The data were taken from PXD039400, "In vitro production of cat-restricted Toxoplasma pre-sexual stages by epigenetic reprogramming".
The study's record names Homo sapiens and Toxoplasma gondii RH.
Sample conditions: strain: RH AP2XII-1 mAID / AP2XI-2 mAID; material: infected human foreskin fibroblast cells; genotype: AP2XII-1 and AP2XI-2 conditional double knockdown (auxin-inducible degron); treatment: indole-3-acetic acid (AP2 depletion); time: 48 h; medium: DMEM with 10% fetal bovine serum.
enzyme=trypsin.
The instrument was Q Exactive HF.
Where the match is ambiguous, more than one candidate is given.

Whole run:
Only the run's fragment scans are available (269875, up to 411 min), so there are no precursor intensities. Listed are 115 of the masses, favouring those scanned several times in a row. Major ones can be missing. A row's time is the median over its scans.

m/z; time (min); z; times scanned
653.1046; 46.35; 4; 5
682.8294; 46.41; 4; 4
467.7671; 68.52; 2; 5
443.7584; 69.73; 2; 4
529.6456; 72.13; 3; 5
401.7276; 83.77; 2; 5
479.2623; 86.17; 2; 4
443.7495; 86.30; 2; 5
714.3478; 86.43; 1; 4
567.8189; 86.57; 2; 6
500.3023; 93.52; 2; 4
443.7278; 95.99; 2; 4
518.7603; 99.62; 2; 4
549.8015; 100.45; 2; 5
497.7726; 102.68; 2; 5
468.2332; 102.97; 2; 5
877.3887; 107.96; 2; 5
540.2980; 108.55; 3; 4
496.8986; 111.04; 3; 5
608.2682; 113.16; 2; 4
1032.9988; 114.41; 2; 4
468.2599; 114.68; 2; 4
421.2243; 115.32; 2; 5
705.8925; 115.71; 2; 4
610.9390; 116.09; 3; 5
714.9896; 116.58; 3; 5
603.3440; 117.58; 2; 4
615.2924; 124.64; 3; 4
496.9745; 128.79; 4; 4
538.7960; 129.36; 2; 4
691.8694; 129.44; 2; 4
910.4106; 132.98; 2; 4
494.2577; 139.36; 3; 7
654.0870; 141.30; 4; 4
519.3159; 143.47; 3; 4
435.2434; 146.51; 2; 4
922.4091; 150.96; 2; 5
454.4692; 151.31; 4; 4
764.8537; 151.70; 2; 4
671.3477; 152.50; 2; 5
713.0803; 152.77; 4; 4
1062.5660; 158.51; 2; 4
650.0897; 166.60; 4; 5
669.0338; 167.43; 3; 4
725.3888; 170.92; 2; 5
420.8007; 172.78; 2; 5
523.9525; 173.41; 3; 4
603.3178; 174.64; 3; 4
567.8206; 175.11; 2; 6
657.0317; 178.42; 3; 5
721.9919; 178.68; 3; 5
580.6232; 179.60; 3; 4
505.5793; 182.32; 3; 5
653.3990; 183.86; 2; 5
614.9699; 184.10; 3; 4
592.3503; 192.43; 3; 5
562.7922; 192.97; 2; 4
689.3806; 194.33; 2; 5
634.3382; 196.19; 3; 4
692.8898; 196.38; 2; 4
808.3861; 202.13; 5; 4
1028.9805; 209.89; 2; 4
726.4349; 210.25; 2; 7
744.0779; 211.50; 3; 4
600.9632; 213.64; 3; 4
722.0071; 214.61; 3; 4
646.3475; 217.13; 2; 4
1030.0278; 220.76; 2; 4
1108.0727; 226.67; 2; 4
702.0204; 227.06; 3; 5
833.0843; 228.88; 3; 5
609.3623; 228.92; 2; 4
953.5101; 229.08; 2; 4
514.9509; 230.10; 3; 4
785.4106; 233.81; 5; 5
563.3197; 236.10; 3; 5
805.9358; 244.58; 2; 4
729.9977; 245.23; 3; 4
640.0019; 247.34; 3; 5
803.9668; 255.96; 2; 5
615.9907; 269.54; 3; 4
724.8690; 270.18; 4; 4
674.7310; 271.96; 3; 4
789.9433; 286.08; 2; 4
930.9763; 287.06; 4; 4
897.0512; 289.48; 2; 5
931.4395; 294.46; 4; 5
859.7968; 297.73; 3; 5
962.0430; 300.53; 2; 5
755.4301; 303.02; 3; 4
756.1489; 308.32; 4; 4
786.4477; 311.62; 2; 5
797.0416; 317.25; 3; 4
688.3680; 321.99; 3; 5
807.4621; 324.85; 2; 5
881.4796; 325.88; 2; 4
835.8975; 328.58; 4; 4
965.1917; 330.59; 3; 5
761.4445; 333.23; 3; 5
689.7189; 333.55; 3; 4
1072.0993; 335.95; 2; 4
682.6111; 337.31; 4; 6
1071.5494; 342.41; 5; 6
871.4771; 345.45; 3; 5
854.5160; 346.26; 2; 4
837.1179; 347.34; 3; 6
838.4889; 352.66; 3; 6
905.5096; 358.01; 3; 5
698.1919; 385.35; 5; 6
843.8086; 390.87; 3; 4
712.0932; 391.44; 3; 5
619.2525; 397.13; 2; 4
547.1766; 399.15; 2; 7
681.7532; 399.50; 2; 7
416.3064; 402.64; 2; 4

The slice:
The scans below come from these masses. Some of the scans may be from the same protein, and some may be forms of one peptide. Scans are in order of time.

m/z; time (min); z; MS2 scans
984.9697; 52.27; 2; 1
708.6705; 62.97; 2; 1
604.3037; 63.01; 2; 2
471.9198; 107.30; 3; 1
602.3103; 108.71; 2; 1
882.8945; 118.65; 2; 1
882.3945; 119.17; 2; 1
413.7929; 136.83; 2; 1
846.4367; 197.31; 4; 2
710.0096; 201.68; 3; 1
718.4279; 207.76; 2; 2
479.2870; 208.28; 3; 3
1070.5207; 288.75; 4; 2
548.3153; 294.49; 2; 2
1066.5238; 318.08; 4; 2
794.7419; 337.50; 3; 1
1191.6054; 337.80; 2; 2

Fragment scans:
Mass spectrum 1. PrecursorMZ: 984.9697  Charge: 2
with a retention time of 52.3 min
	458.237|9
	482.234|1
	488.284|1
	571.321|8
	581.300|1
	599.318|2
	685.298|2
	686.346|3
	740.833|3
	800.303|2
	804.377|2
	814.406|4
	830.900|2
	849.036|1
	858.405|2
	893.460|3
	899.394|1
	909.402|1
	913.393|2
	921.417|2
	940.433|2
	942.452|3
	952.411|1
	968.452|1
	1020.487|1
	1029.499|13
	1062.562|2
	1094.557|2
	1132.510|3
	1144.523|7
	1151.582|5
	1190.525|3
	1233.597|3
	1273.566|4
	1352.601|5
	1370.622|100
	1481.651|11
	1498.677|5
Assignments:
y4: 458.24
y5: 571.32
b6-H2O: 581.30
b6: 599.32
y6: 686.35
y13-H2O 2+: 740.83
y7: 814.41
b9: 940.43
y8: 942.45
y9: 1029.50
y10: 1144.52
y11: 1273.57
y12-H2O: 1352.60
y12: 1370.62
y13-NH3: 1481.65
y13: 1498.68
Assignment: VGVSQQPEDSQQDLPGER - 0.99

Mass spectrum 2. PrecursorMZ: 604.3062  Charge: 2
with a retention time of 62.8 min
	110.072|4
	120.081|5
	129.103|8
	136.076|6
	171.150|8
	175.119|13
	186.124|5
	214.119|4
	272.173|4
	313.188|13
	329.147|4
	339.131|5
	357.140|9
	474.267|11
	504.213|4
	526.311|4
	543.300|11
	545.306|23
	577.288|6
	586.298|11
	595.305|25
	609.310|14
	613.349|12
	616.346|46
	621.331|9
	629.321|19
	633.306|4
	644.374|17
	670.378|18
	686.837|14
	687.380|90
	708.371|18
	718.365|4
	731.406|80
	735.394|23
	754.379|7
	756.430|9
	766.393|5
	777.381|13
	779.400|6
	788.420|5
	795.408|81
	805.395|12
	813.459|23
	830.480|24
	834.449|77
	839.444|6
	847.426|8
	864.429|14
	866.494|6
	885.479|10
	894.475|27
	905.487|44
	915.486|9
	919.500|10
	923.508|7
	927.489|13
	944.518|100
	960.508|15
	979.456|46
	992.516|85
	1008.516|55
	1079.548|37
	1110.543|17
Assignments:
Imm-F: 120.08
y1: 175.12
AAA internal: 214.12
AAGL internal: 313.19
b4-NH3: 357.14
y4: 474.27
b5-NH3: 504.21
y5: 545.31
precursor-H2O 2+: 595.31
y6: 616.35
y7: 687.38
y8: 834.45
y9: 905.49
y10: 992.52
y11: 1079.55
Assignment: QSSAFAAAGLER - 0.99

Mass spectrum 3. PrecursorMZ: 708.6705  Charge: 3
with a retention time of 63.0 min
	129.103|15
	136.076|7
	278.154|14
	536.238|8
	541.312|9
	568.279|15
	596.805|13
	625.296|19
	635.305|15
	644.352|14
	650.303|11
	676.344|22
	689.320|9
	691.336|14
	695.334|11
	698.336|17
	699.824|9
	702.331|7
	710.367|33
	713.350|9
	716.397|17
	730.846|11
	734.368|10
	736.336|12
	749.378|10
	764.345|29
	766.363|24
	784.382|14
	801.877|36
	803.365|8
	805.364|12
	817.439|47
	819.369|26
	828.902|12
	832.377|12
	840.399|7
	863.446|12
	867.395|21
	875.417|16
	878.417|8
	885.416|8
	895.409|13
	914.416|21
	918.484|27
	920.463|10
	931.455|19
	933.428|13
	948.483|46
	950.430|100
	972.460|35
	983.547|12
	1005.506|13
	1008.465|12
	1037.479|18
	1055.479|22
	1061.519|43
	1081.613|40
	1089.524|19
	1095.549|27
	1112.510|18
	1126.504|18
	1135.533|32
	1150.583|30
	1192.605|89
Assignments:
y1-H2O: 129.10
y2: 278.15
precursor-H2O 3+: 702.33
y13 2+: 730.85
y14 2+: 766.36
y15 2+: 801.88
y7: 819.37
y16 2+: 875.42
b18-H2O 2+: 914.42
Assignment: QSSAFAAAGLERDPNNTDMK with an M+1 precursor - 0.90

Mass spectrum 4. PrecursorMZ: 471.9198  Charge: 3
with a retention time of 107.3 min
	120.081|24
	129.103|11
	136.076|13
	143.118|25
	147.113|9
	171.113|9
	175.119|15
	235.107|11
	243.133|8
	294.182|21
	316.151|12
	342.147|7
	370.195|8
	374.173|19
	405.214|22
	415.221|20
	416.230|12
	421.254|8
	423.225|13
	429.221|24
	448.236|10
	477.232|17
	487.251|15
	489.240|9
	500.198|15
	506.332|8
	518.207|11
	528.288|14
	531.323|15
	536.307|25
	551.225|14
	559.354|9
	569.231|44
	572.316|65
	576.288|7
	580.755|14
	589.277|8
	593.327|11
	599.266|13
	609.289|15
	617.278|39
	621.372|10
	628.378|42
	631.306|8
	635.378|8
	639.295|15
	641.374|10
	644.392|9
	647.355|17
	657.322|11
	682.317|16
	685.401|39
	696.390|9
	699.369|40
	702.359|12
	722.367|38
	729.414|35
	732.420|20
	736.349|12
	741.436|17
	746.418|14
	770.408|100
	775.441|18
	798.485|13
Assignments:
Imm-F: 120.08
y1-H2O: 129.10
y1: 147.11
y4: 506.33
b5-H2O: 551.23
b5: 569.23
y5: 635.38
b6: 682.32
y6: 732.42
Assignment: DTTHNLPEFIVK - 0.70; else anything else - 0.30
Probably co-isolated: GIAYIEFK [z=2] - b2 171.11, y2 294.18, b4 405.21, y3 423.23, y4 536.31, y5 699.37, y6 770.41

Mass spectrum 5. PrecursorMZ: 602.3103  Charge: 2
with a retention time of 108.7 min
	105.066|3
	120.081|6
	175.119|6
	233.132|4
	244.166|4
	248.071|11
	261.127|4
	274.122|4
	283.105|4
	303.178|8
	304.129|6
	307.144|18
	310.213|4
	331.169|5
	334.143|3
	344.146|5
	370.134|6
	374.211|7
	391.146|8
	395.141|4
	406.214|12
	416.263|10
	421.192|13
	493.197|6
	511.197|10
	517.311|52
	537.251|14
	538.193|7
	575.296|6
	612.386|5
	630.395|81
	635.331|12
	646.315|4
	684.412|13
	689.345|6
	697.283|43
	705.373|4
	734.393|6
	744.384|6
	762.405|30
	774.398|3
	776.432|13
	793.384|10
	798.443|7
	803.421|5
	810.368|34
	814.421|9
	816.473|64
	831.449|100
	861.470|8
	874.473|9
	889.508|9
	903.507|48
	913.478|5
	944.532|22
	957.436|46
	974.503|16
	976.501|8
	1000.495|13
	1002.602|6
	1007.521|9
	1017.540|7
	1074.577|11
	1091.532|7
Assignments:
y1: 175.12
b3-H2O: 283.11
y3: 303.18
b4-H2O: 370.13
y4: 416.26
y5: 517.31
y6-H2O: 612.39
y6: 630.40
y7: 816.47
y8: 903.51
y10: 1074.58
Assignment: EGNSWLTIGAR - 0.99

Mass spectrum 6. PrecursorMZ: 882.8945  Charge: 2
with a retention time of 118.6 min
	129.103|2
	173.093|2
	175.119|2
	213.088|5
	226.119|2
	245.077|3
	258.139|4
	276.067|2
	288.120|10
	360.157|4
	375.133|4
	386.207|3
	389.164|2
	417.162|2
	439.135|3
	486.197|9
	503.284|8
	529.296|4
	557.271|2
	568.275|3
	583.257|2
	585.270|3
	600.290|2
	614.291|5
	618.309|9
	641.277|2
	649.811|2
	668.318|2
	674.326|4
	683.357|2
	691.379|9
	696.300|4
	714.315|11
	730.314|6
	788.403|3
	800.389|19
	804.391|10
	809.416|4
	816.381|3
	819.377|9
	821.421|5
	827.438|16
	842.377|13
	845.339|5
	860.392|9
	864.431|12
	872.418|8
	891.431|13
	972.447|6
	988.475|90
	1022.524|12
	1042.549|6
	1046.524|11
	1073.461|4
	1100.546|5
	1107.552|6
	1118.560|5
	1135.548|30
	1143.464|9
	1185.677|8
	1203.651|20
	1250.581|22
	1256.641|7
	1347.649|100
Assignments:
y1-H2O: 129.10
b2: 173.09
b3: 288.12
PDF internal: 360.16
y3-H2O: 386.21
b4: 417.16
PSWD internal: 486.20
y4: 503.28
y9 2+: 568.28
PSWDV internal: 585.27
y5: 618.31
y11 2+: 674.33
PSWDVE internal: 714.32
y12-NH3 2+: 730.31
y6: 804.39
y7: 891.43
y8: 988.48
y9: 1135.55
y10: 1250.58
Assignment: TADEPDFPSWDVEQK with an M+1 precursor - 0.99

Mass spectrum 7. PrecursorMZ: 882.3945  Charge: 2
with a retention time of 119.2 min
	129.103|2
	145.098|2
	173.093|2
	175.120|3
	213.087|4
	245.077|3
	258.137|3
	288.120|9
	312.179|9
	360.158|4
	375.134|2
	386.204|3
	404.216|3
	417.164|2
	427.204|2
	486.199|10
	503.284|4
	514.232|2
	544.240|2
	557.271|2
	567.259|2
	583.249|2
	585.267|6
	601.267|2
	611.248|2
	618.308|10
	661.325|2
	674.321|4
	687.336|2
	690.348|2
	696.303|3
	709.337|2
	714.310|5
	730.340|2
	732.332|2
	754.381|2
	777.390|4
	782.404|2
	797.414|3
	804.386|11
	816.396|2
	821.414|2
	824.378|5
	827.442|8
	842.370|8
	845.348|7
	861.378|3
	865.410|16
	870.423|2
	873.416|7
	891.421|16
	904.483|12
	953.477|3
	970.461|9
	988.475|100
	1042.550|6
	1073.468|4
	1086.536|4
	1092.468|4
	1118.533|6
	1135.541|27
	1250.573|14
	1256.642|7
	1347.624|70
Assignments:
y1-H2O: 129.10
a2: 145.10
b2: 173.09
PD internal: 213.09
DE internal: 245.08
b3: 288.12
PDF internal: 360.16
y3-H2O: 386.20
y3: 404.22
b4: 417.16
PSWD internal: 486.20
y4: 503.28
PDFPS internal: 544.24
PSWDV internal: 585.27
y5: 618.31
y11 2+: 674.32
PSWDVE internal: 714.31
y6: 804.39
y7-H2O: 873.42
y7: 891.42
y8-H2O: 970.46
y8: 988.48
y9: 1135.54
y10: 1250.57
y11: 1347.62
Assignment: TADEPDFPSWDVEQK - 0.99

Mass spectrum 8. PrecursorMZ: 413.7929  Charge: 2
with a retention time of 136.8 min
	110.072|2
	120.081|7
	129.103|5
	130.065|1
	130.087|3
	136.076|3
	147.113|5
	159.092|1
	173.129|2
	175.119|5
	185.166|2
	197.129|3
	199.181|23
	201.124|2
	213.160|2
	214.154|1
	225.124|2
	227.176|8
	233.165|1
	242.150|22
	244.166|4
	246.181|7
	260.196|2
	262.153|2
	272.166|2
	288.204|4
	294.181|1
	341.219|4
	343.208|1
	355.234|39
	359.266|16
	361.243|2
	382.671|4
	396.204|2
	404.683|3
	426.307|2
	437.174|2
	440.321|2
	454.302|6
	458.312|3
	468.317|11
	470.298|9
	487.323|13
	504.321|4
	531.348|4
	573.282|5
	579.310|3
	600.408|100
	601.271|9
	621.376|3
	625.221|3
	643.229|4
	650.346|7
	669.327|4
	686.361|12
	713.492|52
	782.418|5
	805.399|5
Assignments:
y1-H2O: 129.10
y1-NH3: 130.09
y1: 147.11
IV-CO internal: 185.17
a2: 199.18
IV internal: 213.16
LQ-CO internal: 214.15
b2: 227.18
LQ internal: 242.15
y4 2+: 244.17
y2: 246.18
QIV internal: 341.22
LLQ internal: 355.23
y3: 359.27
a4: 440.32
LQIV internal: 454.30
b4: 468.32
y4-NH3: 470.30
y4: 487.32
y5: 600.41
y6: 713.49
Assignment: LLLQIVK - 0.90; else LLLQLVK - 0.05
These differ only by I and L, which have the same mass.

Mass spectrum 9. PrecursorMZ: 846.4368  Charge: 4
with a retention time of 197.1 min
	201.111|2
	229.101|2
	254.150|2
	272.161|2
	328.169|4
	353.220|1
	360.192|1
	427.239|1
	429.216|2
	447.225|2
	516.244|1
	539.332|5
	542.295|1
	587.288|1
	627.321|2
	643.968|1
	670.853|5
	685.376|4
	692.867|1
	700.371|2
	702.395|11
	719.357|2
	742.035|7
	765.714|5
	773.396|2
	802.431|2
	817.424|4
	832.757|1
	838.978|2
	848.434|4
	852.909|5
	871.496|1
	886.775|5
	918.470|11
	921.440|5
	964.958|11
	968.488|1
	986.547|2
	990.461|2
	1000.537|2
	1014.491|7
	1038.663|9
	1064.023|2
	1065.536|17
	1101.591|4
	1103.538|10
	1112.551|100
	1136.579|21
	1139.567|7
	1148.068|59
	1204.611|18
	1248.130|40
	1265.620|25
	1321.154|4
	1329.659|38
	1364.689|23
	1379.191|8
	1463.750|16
Assignments:
b3-H2O: 254.15
b3: 272.16
b4-H2O: 353.22
PVY internal: 360.19
SPVY internal: 447.23
y6: 685.38
y20 3+: 742.04
y21 3+: 765.71
y15 2+: 852.91
y24 3+: 886.78
y16 2+: 921.44
y17 2+: 964.96
y18 2+: 1014.49
y19 2+: 1064.02
y20-H2O 2+: 1103.54
y20 2+: 1112.55
y21 2+: 1148.07
y22 2+: 1204.61
y23 2+: 1248.13
y24-NH3 2+: 1321.15
y24 2+: 1329.66
y25 2+: 1379.19
Assignment: GITVASPVYSIAPVVSHC(cam)SGPYVQLDEAGRPR - 0.90

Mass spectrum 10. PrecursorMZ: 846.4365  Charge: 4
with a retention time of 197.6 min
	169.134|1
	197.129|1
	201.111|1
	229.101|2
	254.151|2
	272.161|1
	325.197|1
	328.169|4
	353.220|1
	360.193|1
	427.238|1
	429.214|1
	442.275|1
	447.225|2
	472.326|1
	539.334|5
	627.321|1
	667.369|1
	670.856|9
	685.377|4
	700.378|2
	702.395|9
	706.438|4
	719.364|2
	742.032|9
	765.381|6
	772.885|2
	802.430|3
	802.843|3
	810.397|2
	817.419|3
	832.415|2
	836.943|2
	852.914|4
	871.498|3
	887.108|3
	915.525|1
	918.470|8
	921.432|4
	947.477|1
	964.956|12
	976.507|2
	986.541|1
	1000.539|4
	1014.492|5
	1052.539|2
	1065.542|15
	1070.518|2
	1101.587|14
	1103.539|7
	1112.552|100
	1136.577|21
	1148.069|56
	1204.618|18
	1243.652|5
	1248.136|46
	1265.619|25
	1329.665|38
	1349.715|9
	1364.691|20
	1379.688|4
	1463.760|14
The same precursor as scan 9. Shared peaks include scan 9's y17 2+, y18 2+, y20 2+, y20 3+, y21 2+, y22 2+, y23 2+ and y24 2+.
Assignments:
PV-CO internal: 169.13
PV internal: 197.13
b3-H2O: 254.15
b3: 272.16
b4-H2O: 353.22
PVY internal: 360.19
SPVY internal: 447.23
y6-H2O: 667.37
y6: 685.38
y20 3+: 742.03
y14 2+: 772.89
y23 3+: 832.42
y15 2+: 852.91
y16 2+: 921.43
y17 2+: 964.96
y18 2+: 1014.49
y20-H2O 2+: 1103.54
y20 2+: 1112.55
y21 2+: 1148.07
y22 2+: 1204.62
y23 2+: 1248.14
y24 2+: 1329.67
Assignment: GITVASPVYSIAPVVSHC(cam)SGPYVQLDEAGRPR - 0.90

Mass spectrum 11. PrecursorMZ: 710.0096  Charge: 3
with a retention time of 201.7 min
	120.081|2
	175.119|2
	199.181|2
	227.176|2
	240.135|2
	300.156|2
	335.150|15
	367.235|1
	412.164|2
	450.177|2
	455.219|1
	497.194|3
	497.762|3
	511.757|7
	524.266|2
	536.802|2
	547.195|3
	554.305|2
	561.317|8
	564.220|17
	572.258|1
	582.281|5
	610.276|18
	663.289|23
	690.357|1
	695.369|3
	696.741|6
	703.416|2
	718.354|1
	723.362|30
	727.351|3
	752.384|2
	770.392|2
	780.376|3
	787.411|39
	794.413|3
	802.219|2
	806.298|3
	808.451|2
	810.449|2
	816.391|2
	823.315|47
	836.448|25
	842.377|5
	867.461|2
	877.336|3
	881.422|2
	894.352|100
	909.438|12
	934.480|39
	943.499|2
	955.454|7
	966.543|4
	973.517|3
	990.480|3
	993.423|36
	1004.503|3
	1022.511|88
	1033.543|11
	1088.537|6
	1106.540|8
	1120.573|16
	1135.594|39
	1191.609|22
Assignments:
y1: 175.12
LGE internal: 300.16
y2: 335.15
y6 2+: 412.16
y3: 450.18
b4: 497.19
b9 2+: 511.76
C(cam)HLI internal: 524.27
y4-NH3: 547.20
y4: 564.22
a5: 582.28
b5: 610.28
y5: 663.29
a6: 695.37
b6: 723.36
y6-NH3: 806.30
a7: 808.45
y6: 823.32
b7: 836.45
y7-NH3: 877.34
y7: 894.35
y8: 993.42
b9-H2O: 1004.50
b9: 1022.51
b10: 1135.59
Assignment: AQC(cam)HLILGELVAC(cam)VNDC(cam)R - 0.99
Probably co-isolated: LLASVFPEPAAFR [z=2] - b2 227.18, y5 561.32, y6 690.36, y7 787.41, y8 934.48, y9 1033.54, y10 1120.57

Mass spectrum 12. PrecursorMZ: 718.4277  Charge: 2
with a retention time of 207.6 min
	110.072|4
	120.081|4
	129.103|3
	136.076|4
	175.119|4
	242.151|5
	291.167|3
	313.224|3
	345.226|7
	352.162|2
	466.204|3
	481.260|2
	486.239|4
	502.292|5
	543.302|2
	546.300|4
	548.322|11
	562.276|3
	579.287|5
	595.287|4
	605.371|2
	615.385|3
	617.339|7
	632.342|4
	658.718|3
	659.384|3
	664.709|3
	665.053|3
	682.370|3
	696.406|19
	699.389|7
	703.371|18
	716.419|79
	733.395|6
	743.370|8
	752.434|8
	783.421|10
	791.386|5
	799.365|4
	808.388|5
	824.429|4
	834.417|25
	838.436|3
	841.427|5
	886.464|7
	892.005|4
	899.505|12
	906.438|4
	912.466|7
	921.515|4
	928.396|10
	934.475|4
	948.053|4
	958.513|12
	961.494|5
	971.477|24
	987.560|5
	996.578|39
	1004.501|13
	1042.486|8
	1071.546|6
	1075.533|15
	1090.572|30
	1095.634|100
Assignments:
Imm-H: 110.07
Imm-F: 120.08
y1: 175.12
b3: 242.15
PVFH internal: 481.26
y9 2+: 548.32
y5: 615.39
y6: 752.43
y7: 899.51
y9: 1095.63
Assignment: IAGVPVFHILVDR - 0.99

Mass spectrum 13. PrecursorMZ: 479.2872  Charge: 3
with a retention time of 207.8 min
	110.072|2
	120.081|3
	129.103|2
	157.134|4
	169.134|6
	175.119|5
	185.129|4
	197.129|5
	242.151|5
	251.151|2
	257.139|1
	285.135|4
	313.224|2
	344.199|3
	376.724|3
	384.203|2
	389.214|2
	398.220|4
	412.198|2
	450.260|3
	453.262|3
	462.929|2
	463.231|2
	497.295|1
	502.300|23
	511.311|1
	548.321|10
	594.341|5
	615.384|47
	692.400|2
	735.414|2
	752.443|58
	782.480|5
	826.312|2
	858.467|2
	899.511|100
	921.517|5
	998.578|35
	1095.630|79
The same neutral mass as scan 12, in a different charge state and at about the same time. Shared peaks include scan 12's b3, y1, y5, y6, y7, y9 and y9 2+.
Assignments:
Imm-H: 110.07
Imm-F: 120.08
a2: 157.13
VP-CO internal: 169.13
y1: 175.12
b2: 185.13
VP internal: 197.13
b3: 242.15
HI internal: 251.15
FH-CO internal: 257.14
FH internal: 285.14
PVF internal: 344.20
y6 2+: 376.72
VFH internal: 384.20
y3: 389.21
FHI internal: 398.22
y7 2+: 450.26
y4: 502.30
y9 2+: 548.32
PVFHI internal: 594.34
y5: 615.38
y6-NH3: 735.41
y6: 752.44
y7: 899.51
y8: 998.58
y9: 1095.63
Assignment: IAGVPVFHILVDR - 0.99

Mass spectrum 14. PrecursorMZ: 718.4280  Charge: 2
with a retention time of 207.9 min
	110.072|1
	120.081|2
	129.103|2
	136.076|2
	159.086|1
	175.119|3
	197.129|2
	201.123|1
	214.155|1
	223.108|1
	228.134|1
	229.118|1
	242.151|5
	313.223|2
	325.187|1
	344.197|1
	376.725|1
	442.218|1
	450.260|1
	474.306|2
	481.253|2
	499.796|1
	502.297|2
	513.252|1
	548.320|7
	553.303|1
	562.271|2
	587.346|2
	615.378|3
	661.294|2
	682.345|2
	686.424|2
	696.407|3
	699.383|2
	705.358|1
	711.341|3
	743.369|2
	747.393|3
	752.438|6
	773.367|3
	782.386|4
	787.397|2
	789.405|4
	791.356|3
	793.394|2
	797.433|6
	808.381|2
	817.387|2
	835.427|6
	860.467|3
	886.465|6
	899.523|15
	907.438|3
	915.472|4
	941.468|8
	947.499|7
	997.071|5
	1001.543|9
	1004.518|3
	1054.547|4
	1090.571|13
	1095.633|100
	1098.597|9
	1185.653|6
Same precursor as scan 12 and at about the same time. Shared peaks include that scan's b3, y1, y5, y6, y9 and y9 2+.
Assignments:
Imm-H: 110.07
Imm-F: 120.08
y1: 175.12
VP internal: 197.13
a3: 214.16
AGV internal: 228.13
b3: 242.15
AGVP internal: 325.19
PVF internal: 344.20
y6 2+: 376.73
y7 2+: 450.26
PVFH internal: 481.25
y8 2+: 499.80
y4: 502.30
y9 2+: 548.32
y5: 615.38
y6: 752.44
y9: 1095.63
Assignment: IAGVPVFHILVDR - 0.99

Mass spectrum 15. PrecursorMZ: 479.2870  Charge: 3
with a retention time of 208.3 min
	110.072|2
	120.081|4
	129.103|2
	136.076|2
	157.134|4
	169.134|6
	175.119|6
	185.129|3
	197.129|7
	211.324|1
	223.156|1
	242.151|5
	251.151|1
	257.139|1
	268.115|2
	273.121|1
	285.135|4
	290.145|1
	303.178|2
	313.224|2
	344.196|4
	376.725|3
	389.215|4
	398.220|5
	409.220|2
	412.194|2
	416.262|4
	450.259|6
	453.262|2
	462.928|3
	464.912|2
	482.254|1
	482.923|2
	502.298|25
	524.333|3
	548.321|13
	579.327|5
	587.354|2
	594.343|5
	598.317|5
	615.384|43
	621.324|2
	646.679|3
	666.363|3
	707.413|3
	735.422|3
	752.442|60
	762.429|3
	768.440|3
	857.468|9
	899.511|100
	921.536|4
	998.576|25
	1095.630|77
Same precursor as scan 13. Recurring here: that scan's y5, y6, y6 2+, y7, y7 2+, y8, y9 and y9 2+.
Assignments:
Imm-H: 110.07
Imm-F: 120.08
a2: 157.13
VP-CO internal: 169.13
y1: 175.12
b2: 185.13
VP internal: 197.13
HI-CO internal: 223.16
b3: 242.15
HI internal: 251.15
FH-CO internal: 257.14
y2-NH3: 273.12
FH internal: 285.14
y2: 290.15
PVF internal: 344.20
y6 2+: 376.73
y3: 389.22
FHI internal: 398.22
y7 2+: 450.26
y4: 502.30
y9 2+: 548.32
PVFHI internal: 594.34
y5: 615.38
y6-NH3: 735.42
y6: 752.44
y7: 899.51
y8: 998.58
y9: 1095.63
Assignment: IAGVPVFHILVDR - 0.99

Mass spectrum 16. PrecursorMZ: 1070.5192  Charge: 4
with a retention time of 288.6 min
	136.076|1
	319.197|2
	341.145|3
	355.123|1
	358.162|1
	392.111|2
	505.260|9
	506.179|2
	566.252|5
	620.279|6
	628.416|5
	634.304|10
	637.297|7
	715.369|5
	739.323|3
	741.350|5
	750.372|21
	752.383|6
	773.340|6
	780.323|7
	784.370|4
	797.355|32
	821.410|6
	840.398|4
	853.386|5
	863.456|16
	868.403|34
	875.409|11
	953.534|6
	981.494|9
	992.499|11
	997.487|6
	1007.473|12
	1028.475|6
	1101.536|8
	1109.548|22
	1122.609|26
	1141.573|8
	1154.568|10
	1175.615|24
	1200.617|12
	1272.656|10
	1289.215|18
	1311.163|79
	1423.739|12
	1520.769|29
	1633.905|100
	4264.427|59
Assignments:
Imm-Y: 136.08
y3: 319.20
PEN internal: 341.15
DEL internal: 358.16
M(ox)DE internal: 392.11
y5: 505.26
PLFM(ox)D internal: 620.28
y6: 634.30
y14-NH3 2+: 752.38
b12 2+: 773.34
b6-NH3: 780.32
b6: 797.36
y8: 868.40
y9: 981.49
b8: 1007.47
y10: 1109.55
b9: 1154.57
y24 2+: 1311.16
y26-NH3 2+: 1423.74
y14: 1520.77
y15: 1633.91
Assignment: YKDENFPLFM(ox)DELPENLEGNPHLVALQQLAYEGETAK - 0.90

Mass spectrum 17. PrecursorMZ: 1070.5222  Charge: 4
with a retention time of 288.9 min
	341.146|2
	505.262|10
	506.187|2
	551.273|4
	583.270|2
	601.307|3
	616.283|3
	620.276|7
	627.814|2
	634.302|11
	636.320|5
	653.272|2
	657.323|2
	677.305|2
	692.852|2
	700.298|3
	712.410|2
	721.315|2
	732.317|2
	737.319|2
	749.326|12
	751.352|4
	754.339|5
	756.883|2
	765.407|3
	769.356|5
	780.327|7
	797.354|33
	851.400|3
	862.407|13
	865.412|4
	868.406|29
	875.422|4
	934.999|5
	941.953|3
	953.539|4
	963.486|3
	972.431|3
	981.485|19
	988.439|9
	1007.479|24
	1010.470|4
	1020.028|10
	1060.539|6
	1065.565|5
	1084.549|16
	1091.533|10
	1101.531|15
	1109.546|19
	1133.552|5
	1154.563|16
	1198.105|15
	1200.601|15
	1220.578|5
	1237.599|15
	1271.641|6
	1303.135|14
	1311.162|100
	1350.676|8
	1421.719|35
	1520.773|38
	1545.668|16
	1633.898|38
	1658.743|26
Same precursor as scan 16 and at about the same time. Shared peaks include scan 16's y5, y6, y8, y9, y10, y14, y15 and y24 2+.
Assignments:
PEN internal: 341.15
y5: 505.26
DENF internal: 506.19
PENLE internal: 583.27
y6-H2O: 616.28
PLFM(ox)D internal: 620.28
y6: 634.30
b11-NH3 2+: 700.30
b6-NH3: 780.33
b6: 797.35
y8: 868.41
y9-H2O: 963.49
y9: 981.49
b8: 1007.48
y19 2+: 1020.03
y20 2+: 1084.55
y29 3+: 1091.53
y10: 1109.55
b9: 1154.56
y22 2+: 1198.11
y11-NH3: 1220.58
y11: 1237.60
y24 2+: 1311.16
y12: 1350.68
y13: 1421.72
y14: 1520.77
b12: 1545.67
y15: 1633.90
b13: 1658.74
Assignment: YKDENFPLFM(ox)DELPENLEGNPHLVALQQLAYEGETAK - 0.99

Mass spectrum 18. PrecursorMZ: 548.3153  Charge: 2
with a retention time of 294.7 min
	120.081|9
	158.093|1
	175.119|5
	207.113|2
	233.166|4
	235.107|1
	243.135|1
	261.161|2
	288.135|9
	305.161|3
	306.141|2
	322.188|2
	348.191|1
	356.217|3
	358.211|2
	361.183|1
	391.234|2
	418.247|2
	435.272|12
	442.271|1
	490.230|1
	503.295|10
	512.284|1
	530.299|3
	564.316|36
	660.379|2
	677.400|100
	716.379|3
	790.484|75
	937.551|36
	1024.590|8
Assignments:
Imm-F: 120.08
y1-NH3: 158.09
y1: 175.12
SF-CO internal: 207.11
FL-CO internal: 233.17
SF internal: 235.11
LE internal: 243.14
FL internal: 261.16
b3-H2O: 288.14
y2-NH3: 305.16
y2: 322.19
SFL internal: 348.19
LLE internal: 356.22
y3-NH3: 418.25
y3: 435.27
y4: 564.32
y5-NH3: 660.38
y5: 677.40
y6: 790.48
y7: 937.55
y8: 1024.59
Assignment: ASFLLELFR - 0.99

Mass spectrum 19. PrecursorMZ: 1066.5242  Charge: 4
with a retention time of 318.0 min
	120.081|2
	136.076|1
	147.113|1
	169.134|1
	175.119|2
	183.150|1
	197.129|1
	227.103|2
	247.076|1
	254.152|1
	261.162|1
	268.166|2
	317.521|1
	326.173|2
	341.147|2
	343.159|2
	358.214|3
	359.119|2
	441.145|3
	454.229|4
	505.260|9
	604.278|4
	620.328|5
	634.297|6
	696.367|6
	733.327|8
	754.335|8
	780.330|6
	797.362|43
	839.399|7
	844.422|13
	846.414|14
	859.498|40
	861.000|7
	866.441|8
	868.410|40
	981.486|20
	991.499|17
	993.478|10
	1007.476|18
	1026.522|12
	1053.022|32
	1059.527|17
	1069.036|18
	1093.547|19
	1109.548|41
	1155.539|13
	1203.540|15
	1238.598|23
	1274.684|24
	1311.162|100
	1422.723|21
Relative to scan 16, the neutral mass is about 15.98 Da lighter. Shared peaks include scan 16's b6, b8, y5, y6, y8, y9, y10 and y24 2+.
Assignments:
Imm-F: 120.08
Imm-Y: 136.08
y1: 147.11
PE internal: 227.10
MD internal: 247.08
PEN internal: 341.15
FPL internal: 358.21
DEN internal: 359.12
LPEN internal: 454.23
y5: 505.26
PLFMD internal: 604.28
y6: 634.30
b6-NH3: 780.33
b6: 797.36
y8: 868.41
y9: 981.49
y27 3+: 993.48
b8: 1007.48
y10: 1109.55
y24 2+: 1311.16
Assignment: YKDENFPLFMDELPENLEGNPHLVALQQLAYEGETAK - 0.90

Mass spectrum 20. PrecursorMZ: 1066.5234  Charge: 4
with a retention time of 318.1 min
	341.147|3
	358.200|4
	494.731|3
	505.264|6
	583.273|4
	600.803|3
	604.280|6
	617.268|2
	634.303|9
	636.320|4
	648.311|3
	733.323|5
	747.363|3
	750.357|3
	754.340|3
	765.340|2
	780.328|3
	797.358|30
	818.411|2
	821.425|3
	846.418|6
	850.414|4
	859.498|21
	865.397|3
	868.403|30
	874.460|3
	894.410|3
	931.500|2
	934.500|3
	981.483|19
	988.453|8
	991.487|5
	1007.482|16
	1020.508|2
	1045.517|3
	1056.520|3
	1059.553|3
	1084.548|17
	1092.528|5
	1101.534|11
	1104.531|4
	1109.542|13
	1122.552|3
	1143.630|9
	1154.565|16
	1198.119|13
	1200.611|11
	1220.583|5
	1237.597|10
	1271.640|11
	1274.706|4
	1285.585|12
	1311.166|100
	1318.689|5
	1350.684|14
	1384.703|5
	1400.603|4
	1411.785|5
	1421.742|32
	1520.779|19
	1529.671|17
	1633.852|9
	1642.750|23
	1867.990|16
The same precursor as scan 19 and at about the same time. The peaks in common include scan 19's b6, b8, y5, y6, y8, y9, y10 and y24 2+.
Assignments:
PEN internal: 341.15
y5: 505.26
PENLE internal: 583.27
PLFMD internal: 604.28
y6-NH3: 617.27
y6: 634.30
PLFMDE internal: 733.32
b12 2+: 765.34
b6-NH3: 780.33
b6: 797.36
y8: 868.40
y24 3+: 874.46
b7: 894.41
y17 2+: 934.50
y9: 981.48
b8: 1007.48
y20 2+: 1084.55
y10-NH3: 1092.53
y10: 1109.54
b9: 1154.57
y22 2+: 1198.12
y11-NH3: 1220.58
y11: 1237.60
b10: 1285.59
y24 2+: 1311.17
y12: 1350.68
b11: 1400.60
y13: 1421.74
y14: 1520.78
b12: 1529.67
y15: 1633.85
b13: 1642.75
y17: 1867.99
Assignment: YKDENFPLFMDELPENLEGNPHLVALQQLAYEGETAK - 0.99

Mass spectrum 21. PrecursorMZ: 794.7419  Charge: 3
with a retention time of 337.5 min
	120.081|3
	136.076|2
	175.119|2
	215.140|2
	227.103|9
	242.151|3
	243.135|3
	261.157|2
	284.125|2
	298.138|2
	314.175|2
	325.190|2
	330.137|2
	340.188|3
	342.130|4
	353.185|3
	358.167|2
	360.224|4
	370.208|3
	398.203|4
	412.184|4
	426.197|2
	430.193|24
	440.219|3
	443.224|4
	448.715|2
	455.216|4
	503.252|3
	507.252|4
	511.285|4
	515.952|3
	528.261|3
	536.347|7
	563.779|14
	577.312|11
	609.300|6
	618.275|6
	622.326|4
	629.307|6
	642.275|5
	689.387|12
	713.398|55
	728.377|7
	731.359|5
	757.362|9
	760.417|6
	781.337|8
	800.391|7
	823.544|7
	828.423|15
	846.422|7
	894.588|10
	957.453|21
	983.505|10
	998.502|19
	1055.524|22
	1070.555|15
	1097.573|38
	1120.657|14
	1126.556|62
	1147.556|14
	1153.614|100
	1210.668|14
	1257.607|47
Assignments:
Imm-F: 120.08
PEG internal: 284.13
IPE internal: 340.19
y4-H2O: 412.18
y4: 430.19
b10 2+: 528.26
b11 2+: 563.78
b6: 609.30
b12 2+: 629.31
b9: 998.50
b10: 1055.52
b11: 1126.56
b12: 1257.61
Assignment: TAAHDLFLEGAMIEVLQIPEGQ - 0.90

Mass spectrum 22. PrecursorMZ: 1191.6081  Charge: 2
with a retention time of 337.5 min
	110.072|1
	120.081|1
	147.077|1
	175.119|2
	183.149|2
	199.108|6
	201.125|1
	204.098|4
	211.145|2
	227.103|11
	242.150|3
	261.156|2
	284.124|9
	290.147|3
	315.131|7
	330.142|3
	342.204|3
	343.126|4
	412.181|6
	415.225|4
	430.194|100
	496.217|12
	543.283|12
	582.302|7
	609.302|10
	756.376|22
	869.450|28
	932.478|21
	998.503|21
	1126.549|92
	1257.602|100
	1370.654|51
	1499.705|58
The same neutral mass as scan 21, in a different charge state and at about the same time. Shared peaks include that scan's b6, b9, b11, b12 and y4.
Assignments:
Imm-H: 110.07
Imm-F: 120.08
y1: 147.08
IP-CO internal: 183.15
PE-CO internal: 199.11
y2: 204.10
IP internal: 211.15
PE internal: 227.10
LQ internal: 242.15
PEG internal: 284.12
y3-H2O: 315.13
IEV internal: 342.20
y4-H2O: 412.18
y4: 430.19
b5: 496.22
y5: 543.28
b6: 609.30
b7: 756.38
b8: 869.45
b9: 998.50
b11: 1126.55
b12: 1257.60
b13: 1370.65
b14: 1499.71
Assignment: TAAHDLFLEGAMIEVLQIPEGQ - 0.99

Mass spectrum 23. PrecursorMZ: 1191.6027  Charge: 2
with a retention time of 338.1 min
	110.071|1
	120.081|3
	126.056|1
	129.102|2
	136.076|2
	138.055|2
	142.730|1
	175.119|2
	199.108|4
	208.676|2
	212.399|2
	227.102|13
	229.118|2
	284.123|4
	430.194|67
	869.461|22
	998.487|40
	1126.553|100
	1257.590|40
Same precursor as scan 22. The peaks in common include scan 22's b8, b9, b11, b12 and y4.
Assignments:
Imm-H: 110.07
Imm-F: 120.08
PE-CO internal: 199.11
PE internal: 227.10
DL internal: 229.12
PEG internal: 284.12
y4: 430.19
b8: 869.46
b9: 998.49
b11: 1126.55
b12: 1257.59
Assignment: TAAHDLFLEGAMIEVLQIPEGQ - 0.60; else anything else - 0.40

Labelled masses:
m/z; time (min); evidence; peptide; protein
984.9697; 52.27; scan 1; VGVSQQPEDSQQDLPGER; PLXNB2
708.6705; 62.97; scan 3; QSSAFAAAGLERDPNNTDMK with an M+1 precursor; TPR domain-containing protein (A0A0F7UNU7)
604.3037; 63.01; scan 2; QSSAFAAAGLER; TPR domain-containing protein (A0A0F7UNU7)
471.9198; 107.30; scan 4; DTTHNLPEFIVK (uncertain); PLXNB2, if the peptide is right
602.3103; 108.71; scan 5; EGNSWLTIGAR; TPR domain-containing protein (A0A0F7UNU7)
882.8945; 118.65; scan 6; TADEPDFPSWDVEQK with an M+1 precursor; TPR domain-containing protein (A0A0F7UNU7)
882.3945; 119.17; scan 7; TADEPDFPSWDVEQK; TPR domain-containing protein (A0A0F7UNU7)
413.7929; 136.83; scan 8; LLLQIVK; TPR domain-containing protein (A0A0F7UNU7)
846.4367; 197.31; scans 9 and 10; GITVASPVYSIAPVVSHC(cam)SGPYVQLDEAGRPR; TPR domain-containing protein (A0A0F7UNU7)
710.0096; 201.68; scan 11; AQC(cam)HLILGELVAC(cam)VNDC(cam)R; TPR domain-containing protein (A0A0F7UNU7)
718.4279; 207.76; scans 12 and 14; IAGVPVFHILVDR; TPR domain-containing protein (A0A0F7UNU7)
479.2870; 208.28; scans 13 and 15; IAGVPVFHILVDR; TPR domain-containing protein (A0A0F7UNU7)
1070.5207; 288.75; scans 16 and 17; YKDENFPLFM(ox)DELPENLEGNPHLVALQQLAYEGETAK; TPR domain-containing protein (A0A0F7UNU7)
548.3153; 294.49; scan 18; ASFLLELFR; TPR domain-containing protein (A0A0F7UNU7)
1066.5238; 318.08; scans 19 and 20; YKDENFPLFMDELPENLEGNPHLVALQQLAYEGETAK; TPR domain-containing protein (A0A0F7UNU7)
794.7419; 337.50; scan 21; TAAHDLFLEGAMIEVLQIPEGQ; TPR domain-containing protein (A0A0F7UNU7)
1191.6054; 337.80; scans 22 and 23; TAAHDLFLEGAMIEVLQIPEGQ; TPR domain-containing protein (A0A0F7UNU7)

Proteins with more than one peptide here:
- Scans 2, 3, 5, 6, 7, 8, 9, 10, 11, 12, 13, 14, 15, 16, 17, 18, 19, 20, 21 and 22: 11 peptides of TPR domain-containing protein (BN1205_050230, A0A0F7UNU7, Toxoplasma gondii). These scans cover residues 56-92, 101-111, 170-187, 206-234, 274-305, 350-364, 394-400 and 402-436 of its 436 residues. Scan 23 may belong here too.